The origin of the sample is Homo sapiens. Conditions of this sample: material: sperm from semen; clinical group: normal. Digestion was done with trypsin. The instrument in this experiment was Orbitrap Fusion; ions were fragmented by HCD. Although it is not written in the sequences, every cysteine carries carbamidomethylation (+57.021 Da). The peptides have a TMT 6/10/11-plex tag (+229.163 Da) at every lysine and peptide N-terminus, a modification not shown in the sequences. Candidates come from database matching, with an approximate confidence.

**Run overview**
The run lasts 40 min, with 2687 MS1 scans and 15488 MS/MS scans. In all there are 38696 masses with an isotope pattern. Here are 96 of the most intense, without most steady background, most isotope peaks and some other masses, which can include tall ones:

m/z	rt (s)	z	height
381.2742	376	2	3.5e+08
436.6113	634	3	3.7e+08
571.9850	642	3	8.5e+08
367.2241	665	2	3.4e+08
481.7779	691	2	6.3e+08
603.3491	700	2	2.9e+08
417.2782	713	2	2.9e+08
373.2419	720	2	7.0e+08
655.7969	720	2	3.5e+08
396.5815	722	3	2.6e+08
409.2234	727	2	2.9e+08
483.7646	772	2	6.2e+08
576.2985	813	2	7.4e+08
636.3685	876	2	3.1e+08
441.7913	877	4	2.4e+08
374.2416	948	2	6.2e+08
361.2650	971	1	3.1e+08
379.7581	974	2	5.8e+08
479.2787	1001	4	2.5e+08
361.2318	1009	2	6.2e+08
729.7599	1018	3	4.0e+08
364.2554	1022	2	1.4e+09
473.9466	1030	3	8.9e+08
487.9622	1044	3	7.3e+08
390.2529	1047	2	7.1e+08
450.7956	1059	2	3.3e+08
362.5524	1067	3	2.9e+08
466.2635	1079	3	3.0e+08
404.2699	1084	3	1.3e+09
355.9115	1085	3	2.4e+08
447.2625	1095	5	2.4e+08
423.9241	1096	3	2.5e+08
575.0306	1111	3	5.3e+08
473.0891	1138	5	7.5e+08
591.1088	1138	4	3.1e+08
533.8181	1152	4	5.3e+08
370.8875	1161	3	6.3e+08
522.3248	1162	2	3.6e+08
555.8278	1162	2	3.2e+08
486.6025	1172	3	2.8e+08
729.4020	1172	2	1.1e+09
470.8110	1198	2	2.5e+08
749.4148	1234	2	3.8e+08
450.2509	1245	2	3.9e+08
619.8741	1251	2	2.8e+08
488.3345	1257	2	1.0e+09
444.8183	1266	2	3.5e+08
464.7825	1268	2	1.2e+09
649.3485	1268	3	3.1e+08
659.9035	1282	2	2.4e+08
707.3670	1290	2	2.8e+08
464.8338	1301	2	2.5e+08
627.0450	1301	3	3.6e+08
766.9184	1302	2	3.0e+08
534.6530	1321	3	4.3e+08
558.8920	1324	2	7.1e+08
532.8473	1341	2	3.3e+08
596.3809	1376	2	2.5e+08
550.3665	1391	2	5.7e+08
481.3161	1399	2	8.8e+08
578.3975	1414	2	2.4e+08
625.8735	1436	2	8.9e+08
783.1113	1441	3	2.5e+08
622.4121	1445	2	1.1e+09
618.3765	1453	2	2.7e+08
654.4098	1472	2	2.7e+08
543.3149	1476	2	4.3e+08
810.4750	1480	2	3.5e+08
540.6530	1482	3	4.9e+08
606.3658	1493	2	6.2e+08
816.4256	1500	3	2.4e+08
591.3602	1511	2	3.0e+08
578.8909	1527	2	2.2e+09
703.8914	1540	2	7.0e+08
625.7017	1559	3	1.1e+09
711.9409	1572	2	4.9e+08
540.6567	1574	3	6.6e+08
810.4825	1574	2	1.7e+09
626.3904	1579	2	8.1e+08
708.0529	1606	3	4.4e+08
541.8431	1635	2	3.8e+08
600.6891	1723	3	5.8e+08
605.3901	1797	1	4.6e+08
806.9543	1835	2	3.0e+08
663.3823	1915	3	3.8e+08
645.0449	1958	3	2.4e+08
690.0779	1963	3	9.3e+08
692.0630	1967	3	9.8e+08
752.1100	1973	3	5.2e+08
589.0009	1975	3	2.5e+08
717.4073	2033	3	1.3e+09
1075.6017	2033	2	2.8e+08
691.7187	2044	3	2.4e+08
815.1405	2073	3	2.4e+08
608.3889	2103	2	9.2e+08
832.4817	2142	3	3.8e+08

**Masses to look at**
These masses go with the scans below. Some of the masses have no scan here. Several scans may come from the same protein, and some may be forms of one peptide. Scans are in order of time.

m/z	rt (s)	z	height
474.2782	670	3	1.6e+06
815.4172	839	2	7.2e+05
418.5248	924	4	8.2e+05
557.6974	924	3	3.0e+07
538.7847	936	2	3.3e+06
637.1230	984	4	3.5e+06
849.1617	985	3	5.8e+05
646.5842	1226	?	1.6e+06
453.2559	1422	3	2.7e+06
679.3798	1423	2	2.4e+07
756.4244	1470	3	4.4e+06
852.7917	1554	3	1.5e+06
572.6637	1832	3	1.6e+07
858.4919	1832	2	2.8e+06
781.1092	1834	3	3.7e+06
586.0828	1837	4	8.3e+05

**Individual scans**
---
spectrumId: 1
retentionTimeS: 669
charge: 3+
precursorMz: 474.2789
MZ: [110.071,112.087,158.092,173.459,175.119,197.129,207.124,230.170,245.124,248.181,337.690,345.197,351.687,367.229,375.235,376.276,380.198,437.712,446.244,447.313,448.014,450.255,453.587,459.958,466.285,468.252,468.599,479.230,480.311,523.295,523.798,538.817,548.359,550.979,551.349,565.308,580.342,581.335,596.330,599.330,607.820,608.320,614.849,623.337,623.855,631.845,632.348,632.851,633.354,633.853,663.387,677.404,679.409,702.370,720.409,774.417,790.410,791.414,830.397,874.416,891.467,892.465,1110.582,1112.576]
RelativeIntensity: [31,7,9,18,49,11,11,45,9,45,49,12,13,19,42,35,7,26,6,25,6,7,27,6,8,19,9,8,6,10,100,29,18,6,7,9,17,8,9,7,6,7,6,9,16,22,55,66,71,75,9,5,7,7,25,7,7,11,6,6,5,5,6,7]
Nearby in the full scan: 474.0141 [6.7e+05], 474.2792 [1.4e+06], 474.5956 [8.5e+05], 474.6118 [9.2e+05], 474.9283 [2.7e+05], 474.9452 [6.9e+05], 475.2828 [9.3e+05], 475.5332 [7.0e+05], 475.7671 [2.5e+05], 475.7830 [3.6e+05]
Likeliest peptide: DTQKDISR [0.98]
Explained peaks: imm. R-NH3 at 112.087; y1-NH3 at 158.092; y1 at 175.119; cleaved tag at 230.170; y2-NH3 at 245.124; b1 at 345.197; y3 at 375.235; b2 at 446.244; b4++ at 466.285; parent-NH3+++ at 468.599; b5++ at 523.798; y7++ at 538.817; b6++ at 580.342; b7-H2O++ at 614.849; b7++ at 623.855

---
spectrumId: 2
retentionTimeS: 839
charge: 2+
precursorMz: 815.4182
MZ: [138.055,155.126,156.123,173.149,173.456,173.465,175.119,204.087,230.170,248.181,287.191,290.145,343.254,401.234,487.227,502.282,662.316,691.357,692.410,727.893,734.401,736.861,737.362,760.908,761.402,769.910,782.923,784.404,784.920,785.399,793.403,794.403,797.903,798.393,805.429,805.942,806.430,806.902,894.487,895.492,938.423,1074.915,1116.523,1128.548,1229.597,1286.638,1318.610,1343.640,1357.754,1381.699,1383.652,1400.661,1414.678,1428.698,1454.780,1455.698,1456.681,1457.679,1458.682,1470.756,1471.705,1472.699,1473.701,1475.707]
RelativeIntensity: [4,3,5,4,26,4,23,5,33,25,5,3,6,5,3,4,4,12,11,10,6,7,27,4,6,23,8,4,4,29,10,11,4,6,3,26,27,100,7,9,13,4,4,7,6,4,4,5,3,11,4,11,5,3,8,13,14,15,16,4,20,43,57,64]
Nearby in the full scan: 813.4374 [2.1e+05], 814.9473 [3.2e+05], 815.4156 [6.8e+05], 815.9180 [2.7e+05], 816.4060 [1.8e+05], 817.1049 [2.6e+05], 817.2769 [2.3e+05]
Likeliest peptide: GNTCFECKR [0.99]
Explained peaks: y1 at 175.119; cleaved tag at 230.170; b1 at 287.191; b2 at 401.234; b3 at 502.282; b4 at 662.316; y3 at 692.410; internal-FECK at 794.403; parent-NH3++ at 806.902; b6 at 938.423; y6 at 1128.548; y7 at 1229.597; y8 at 1343.640

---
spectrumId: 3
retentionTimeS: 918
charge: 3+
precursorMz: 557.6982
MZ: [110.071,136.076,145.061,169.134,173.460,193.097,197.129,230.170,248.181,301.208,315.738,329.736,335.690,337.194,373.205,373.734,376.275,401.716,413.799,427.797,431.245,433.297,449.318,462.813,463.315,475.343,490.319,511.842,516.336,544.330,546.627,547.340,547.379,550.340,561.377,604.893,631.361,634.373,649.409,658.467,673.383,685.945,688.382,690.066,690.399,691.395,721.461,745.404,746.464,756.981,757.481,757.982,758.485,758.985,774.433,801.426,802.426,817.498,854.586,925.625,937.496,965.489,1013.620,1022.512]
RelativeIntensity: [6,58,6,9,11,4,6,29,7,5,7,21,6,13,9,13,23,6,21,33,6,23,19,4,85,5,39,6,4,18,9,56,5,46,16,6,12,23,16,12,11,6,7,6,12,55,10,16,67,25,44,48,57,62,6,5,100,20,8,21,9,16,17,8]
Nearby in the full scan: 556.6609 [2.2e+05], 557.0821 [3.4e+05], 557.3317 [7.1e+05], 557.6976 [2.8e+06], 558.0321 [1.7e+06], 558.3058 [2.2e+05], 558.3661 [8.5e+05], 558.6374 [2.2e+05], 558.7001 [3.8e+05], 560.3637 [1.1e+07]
Likeliest peptide: AKPVAPVSSK [0.99]
Explained peaks: cleaved tag at 230.170; b1 at 301.208; b2++ at 329.736; y5++ at 373.734; y1 at 376.275; b4++ at 427.797; b6++ at 511.842; y3 at 550.340; b7++ at 561.377; b8++ at 604.893; y4 at 649.409; b2 at 658.467; y9++ at 685.945; y5 at 746.464; y6 at 817.498; b4 at 854.586; b5 at 925.625; y8 at 1013.620

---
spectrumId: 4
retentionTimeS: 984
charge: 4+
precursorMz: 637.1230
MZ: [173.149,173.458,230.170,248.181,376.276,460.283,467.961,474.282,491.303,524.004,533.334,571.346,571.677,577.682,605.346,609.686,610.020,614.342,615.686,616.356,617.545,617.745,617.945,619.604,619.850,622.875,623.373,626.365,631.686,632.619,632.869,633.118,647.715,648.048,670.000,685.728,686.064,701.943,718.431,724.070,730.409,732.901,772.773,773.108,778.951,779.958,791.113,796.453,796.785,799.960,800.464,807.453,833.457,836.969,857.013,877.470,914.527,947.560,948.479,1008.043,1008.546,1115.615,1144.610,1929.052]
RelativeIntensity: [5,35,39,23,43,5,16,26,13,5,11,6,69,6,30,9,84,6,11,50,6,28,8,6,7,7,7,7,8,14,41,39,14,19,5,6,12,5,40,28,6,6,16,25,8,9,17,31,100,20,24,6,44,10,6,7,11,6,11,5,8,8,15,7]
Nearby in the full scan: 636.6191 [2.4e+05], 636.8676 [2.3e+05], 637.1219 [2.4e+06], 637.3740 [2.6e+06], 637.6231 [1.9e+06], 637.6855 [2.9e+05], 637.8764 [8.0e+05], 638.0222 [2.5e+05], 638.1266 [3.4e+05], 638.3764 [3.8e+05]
Likeliest peptide: SGKSEPKPVDDINDK [0.99]
Explained peaks: cleaved tag at 230.170; y1 at 376.276; b7+++ at 467.961; b5++ at 474.282; y2 at 491.303; b9+++ at 533.334; b10+++ at 571.677; y3 at 605.346; b11+++ at 610.020; parent-H2O++++ at 632.619; parent-NH3++++ at 632.869; parent-NH3++++ isotope at 633.118; b12+++ at 647.715; b12+++ isotope at 648.048; b13+++ at 685.728; b13+++ isotope at 686.064; y4 at 718.431; b14+++ at 724.070; y10++ at 799.960; y10++ isotope at 800.464; y5 at 833.457; b10++ at 857.013; b11++ at 914.527; b5 at 947.560; y6 at 948.479; y8 at 1144.610

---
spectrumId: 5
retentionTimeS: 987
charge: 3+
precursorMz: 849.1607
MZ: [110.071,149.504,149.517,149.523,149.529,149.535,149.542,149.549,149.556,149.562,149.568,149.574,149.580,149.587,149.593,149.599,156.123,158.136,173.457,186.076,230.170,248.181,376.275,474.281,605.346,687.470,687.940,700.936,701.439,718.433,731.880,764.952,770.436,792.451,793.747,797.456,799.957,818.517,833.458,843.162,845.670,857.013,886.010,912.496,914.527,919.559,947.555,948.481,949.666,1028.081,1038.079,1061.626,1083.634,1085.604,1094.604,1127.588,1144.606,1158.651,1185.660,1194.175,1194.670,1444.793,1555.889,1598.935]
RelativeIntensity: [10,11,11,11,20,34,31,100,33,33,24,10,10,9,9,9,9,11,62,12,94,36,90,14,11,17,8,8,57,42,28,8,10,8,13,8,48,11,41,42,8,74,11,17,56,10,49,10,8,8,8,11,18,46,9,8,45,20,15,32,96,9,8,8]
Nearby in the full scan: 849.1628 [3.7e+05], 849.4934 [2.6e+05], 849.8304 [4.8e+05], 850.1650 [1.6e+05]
Same neutral mass as scan 4, at another charge and at about the same time. Recurring here: that scan's b11++, y1, y3, y4, y5, y6, y8 and y10++.
Likeliest peptide: SGKSEPKPVDDINDK [0.99]
Explained peaks: cleaved tag at 230.170; y1 at 376.275; b5++ at 474.281; y3 at 605.346; b7++ at 701.439; y4 at 718.433; y10++ at 799.957; b4 at 818.517; y5 at 833.458; parent-H2O+++ at 843.162; b10++ at 857.013; b11++ at 914.527; a5 at 919.559; b5 at 947.555; y6 at 948.481; b13++ at 1028.081; b14++ at 1085.604; y8-NH3 at 1127.588; y8 at 1144.606; y10 at 1598.935

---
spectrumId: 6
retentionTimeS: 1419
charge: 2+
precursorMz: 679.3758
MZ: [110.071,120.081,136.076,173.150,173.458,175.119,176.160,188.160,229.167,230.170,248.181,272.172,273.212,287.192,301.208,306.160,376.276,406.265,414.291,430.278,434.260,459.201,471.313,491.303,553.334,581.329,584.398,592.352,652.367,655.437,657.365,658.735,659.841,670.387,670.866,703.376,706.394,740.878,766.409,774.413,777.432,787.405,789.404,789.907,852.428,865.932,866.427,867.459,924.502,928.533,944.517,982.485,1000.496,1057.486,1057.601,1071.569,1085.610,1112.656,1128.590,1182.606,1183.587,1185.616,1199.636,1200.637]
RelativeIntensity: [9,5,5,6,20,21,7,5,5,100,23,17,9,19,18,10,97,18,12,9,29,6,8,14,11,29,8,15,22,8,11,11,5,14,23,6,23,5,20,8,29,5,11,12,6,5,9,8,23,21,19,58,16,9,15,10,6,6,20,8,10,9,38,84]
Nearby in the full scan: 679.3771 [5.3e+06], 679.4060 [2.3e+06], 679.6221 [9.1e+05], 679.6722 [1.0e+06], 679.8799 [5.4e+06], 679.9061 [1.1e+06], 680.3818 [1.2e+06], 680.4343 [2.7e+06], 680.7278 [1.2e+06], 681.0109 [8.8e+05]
Likeliest peptide: GFFANTDK [0.90]
Explained peaks: imm. F at 120.081; cleaved tag at 230.170; b1 at 287.192; y1 at 376.276; a2 at 406.265; b2 at 434.260; y2 at 491.303; a3 at 553.334; b3 at 581.329; y3 at 592.352; b4 at 652.367; parent-NH3++ at 670.866; y4 at 706.394; b5 at 766.409; y5 at 777.432; b6 at 867.459; y6 at 924.502; b7 at 982.485; y7 at 1071.569

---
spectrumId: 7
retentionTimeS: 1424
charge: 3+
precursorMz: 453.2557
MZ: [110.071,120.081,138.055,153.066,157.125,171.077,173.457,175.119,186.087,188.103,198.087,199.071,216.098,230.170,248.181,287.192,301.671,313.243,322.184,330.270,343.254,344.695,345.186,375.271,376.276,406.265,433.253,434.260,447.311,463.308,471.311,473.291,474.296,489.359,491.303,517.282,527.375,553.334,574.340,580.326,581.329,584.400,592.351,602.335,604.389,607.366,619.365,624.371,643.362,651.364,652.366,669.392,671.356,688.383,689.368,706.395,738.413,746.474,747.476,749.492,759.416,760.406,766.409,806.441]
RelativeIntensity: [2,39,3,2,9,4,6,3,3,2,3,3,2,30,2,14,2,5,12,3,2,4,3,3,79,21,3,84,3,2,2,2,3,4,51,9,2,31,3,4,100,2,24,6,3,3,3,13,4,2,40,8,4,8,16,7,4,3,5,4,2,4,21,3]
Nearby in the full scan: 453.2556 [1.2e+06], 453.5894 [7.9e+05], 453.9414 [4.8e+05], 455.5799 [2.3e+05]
Same neutral mass as scan 6, at another charge and at about the same time. Shared peaks include that scan's b2, b3, b4, b5, y1, y2, y3 and y4.
Likeliest peptide: GFFANTDK [0.99]
Explained peaks: imm. F at 120.081; internal-AN at 186.087; internal-NT-CO at 188.103; internal-NT-H2O at 198.087; internal-NT at 216.098; cleaved tag at 230.170; b1 at 287.192; y4-H2O++ at 344.695; y4-NH3++ at 345.186; y1 at 376.276; a2 at 406.265; b2 at 434.260; y2-H2O at 473.291; y2 at 491.303; a3 at 553.334; y3-H2O at 574.340; b3 at 581.329; y3 at 592.351; a4 at 624.371; b4 at 652.366; y4-H2O at 688.383; y4-NH3 at 689.368; y4 at 706.395; a5 at 738.413; y5-H2O at 759.416; y5-NH3 at 760.406; b5 at 766.409

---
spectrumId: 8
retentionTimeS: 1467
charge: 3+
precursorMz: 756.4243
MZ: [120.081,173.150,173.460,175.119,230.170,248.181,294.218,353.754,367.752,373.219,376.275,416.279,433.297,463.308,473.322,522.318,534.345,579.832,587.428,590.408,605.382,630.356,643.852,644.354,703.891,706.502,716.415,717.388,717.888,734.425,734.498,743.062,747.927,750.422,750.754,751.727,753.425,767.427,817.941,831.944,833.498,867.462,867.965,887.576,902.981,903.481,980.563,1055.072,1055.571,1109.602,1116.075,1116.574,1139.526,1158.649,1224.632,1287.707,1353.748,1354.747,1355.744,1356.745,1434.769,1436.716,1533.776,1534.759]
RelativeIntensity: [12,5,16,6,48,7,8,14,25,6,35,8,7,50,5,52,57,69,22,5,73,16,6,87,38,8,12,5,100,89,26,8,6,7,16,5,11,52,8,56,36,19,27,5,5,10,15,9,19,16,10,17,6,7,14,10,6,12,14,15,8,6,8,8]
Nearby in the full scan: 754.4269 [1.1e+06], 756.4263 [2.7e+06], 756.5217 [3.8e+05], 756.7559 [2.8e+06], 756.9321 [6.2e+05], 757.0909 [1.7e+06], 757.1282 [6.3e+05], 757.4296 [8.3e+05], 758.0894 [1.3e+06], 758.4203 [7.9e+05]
Likeliest peptide: KFPPDDEFVEAASK [0.99]
Explained peaks: imm. F at 120.081; cleaved tag at 230.170; b1++ at 294.218; b2++ at 367.752; y1 at 376.275; b3++ at 416.279; y2 at 463.308; b5++ at 522.318; y3 at 534.345; b6++ at 579.832; b1 at 587.428; y4 at 605.382; b7++ at 644.354; a2 at 706.502; y5-H2O at 716.415; b8++ at 717.888; y5 at 734.425; b2 at 734.498; parent-H2O+++ at 750.422; parent-NH3+++ at 750.754; b9++ at 767.427; b10++ at 831.944; y6 at 833.498; b11++ at 867.462; b11++ isotope at 867.965; b12++ at 902.981; b12++ isotope at 903.481; y7 at 980.563; y8 at 1109.602; b6 at 1158.649; y9 at 1224.632; b7 at 1287.707; b8 at 1434.769; y11 at 1436.716; y12 at 1533.776

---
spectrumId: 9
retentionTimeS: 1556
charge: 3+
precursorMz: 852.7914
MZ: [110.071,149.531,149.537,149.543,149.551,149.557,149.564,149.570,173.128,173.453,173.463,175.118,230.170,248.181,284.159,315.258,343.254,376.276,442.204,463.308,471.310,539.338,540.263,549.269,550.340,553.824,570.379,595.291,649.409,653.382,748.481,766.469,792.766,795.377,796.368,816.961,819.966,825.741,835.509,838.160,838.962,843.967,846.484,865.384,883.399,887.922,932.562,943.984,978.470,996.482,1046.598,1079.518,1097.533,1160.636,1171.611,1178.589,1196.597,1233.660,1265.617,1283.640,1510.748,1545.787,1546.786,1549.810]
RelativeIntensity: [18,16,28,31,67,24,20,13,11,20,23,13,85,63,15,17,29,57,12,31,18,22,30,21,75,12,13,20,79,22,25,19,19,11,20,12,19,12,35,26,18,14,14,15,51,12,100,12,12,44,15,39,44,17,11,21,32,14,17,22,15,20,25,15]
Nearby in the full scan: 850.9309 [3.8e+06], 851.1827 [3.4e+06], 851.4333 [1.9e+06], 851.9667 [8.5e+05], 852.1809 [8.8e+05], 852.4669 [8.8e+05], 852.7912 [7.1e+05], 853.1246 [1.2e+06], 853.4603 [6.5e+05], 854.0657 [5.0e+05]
Likeliest peptide: SYDSNSLTVSLNNPSVVSSK [0.99]
Explained peaks: cleaved tag at 230.170; internal-PSV at 284.159; y1 at 376.276; y2 at 463.308; y3 at 550.340; b3 at 595.291; y4 at 649.409; y5 at 748.481; b5 at 796.368; y6 at 835.509; b6-H2O at 865.384; b6 at 883.399; y7 at 932.562; b7-H2O at 978.470; b7 at 996.482; y8 at 1046.598; b8-H2O at 1079.518; b8 at 1097.533; y9 at 1160.636; b9-H2O at 1178.589; b9 at 1196.597; b10-H2O at 1265.617; b10 at 1283.640; b12 at 1510.748

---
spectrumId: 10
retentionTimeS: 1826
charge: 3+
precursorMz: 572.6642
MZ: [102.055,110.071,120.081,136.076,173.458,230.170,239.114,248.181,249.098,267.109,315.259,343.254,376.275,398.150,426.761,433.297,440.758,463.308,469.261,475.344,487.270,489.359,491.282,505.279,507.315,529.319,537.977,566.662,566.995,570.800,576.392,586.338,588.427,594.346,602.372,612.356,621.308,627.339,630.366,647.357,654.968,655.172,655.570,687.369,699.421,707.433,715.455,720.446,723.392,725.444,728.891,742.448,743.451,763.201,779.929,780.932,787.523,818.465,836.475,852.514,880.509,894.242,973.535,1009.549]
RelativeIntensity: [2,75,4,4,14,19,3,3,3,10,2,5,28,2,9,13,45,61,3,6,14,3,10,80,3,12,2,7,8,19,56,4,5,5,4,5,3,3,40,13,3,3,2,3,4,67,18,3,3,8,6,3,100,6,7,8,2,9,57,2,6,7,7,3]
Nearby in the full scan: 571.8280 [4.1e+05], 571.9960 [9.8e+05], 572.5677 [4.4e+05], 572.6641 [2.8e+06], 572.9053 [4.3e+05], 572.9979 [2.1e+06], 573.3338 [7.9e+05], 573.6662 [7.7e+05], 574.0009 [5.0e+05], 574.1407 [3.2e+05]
Likeliest peptide: IGETLHEMLSK [0.99]
Explained peaks: imm. E at 102.055; imm. H at 110.071; cleaved tag at 230.170; internal-HE-CO at 239.114; internal-HE-H2O at 249.098; internal-HE at 267.109; a1 at 315.259; b1 at 343.254; y1 at 376.275; internal-HEM at 398.150; b6++ at 440.758; y2 at 463.308; y6++ at 487.270; b7++ at 505.279; b3 at 529.319; parent-H2O+++ at 566.662; parent-H2O+++ isotope at 566.995; b8++ at 570.800; y3 at 576.392; a4 at 602.372; b4-H2O at 612.356; b9++ at 627.339; b4 at 630.366; y10++ at 687.369; y4 at 707.433; a5 at 715.455; b5-H2O at 725.444; b5 at 743.451; y5-H2O at 818.465; y5 at 836.475; a6 at 852.514; b6 at 880.509; y6 at 973.535; b7 at 1009.549

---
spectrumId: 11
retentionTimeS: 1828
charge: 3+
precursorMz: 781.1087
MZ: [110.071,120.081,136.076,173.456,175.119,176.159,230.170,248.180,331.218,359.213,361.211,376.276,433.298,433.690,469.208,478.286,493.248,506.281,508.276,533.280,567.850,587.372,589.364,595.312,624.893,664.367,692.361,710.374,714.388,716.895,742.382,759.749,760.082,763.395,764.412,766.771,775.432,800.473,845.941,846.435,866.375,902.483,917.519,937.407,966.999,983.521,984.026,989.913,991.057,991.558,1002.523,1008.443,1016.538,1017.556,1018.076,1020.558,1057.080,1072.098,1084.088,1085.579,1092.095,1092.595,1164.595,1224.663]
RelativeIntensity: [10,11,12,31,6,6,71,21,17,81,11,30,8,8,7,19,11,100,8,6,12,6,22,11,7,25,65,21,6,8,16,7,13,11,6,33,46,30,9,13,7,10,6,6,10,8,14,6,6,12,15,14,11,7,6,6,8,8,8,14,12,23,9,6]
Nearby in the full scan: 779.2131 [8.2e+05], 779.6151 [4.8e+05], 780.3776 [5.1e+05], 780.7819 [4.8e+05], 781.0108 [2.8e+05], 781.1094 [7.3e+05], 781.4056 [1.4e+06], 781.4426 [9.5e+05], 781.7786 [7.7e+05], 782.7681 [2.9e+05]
Likeliest peptide: MFSFPPIDKETVDK [0.90]
Explained peaks: imm. F at 120.081; cleaved tag at 230.170; b1 at 361.211; y1 at 376.276; b2 at 508.276; y6++ at 589.364; b3 at 595.312; a4 at 714.388; b4 at 742.382; parent-NH3+++ at 775.432; y10++ at 800.473; y12++ at 917.519; b13++ at 983.521; b13++ isotope at 984.026; y13++ at 991.057; y13++ isotope at 991.558; b8 at 1164.595

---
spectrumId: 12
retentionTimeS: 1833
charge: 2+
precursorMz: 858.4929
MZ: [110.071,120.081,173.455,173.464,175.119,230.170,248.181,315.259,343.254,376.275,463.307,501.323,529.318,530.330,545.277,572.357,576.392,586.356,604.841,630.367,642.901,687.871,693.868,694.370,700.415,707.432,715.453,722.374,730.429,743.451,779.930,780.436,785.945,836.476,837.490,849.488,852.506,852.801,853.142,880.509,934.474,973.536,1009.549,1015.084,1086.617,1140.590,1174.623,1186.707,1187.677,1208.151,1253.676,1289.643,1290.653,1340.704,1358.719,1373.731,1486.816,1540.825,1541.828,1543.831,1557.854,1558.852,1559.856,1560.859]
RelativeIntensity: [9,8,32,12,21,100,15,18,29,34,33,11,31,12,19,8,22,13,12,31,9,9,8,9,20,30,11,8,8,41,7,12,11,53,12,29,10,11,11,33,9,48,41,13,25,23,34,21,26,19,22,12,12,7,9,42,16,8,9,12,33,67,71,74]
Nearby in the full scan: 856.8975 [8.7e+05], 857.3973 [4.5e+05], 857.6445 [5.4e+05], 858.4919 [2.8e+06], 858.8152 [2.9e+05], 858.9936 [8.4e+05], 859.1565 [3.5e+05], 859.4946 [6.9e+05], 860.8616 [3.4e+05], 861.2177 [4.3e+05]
The same neutral mass as scan 10, at another charge and at about the same time. Shared peaks include scan 10's b6, b7, y1, y2, y3, y4, y5 and y6.
Likeliest peptide: IGETLHEMLSK [0.99]
Explained peaks: imm. H at 110.071; cleaved tag at 230.170; a1 at 315.259; b1 at 343.254; y1 at 376.275; y2 at 463.307; a3 at 501.323; b3 at 529.318; y3 at 576.392; b4 at 630.367; y4 at 707.432; a5 at 715.453; b5 at 743.451; y5 at 836.476; parent-H2O++ at 849.488; b6 at 880.509; y6 at 973.536; b7 at 1009.549; y7 at 1086.617; b8 at 1140.590; y8 at 1187.677; b9 at 1253.676; b10 at 1340.704; y10 at 1373.731

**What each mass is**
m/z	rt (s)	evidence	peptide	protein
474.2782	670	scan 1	DTQKDISR	FSIP2
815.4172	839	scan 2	GNTCFECKR	FSIP2
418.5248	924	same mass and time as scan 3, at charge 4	AKPVAPVSSK	FSIP2
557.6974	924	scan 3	AKPVAPVSSK	FSIP2
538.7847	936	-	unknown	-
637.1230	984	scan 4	SGKSEPKPVDDINDK	FSIP2
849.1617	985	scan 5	SGKSEPKPVDDINDK	FSIP2
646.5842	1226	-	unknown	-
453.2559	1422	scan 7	GFFANTDK	FSIP2
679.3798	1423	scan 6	GFFANTDK	FSIP2
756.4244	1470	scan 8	KFPPDDEFVEAASK	FSIP2
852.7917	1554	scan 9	SYDSNSLTVSLNNPSVVSSK	FSIP2
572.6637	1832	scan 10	IGETLHEMLSK	FSIP2
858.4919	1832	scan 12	IGETLHEMLSK	FSIP2
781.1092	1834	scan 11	MFSFPPIDKETVDK	FSIP2
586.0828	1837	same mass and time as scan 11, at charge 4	MFSFPPIDKETVDK	FSIP2

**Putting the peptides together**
- Scans 1, 2, 3, 4, 5, 6, 7, 8, 9, 10, 11 and 12: 9 peptides of Fibrous sheath-interacting protein 2 (FSIP2, Q5CZC0). These scans cover residues 1039-1047, 1248-1262, 1332-1339, 1436-1446, 1557-1566, 3906-3925, 4492-4499, 5143-5156 and 5337-5350 of its 6907 residues.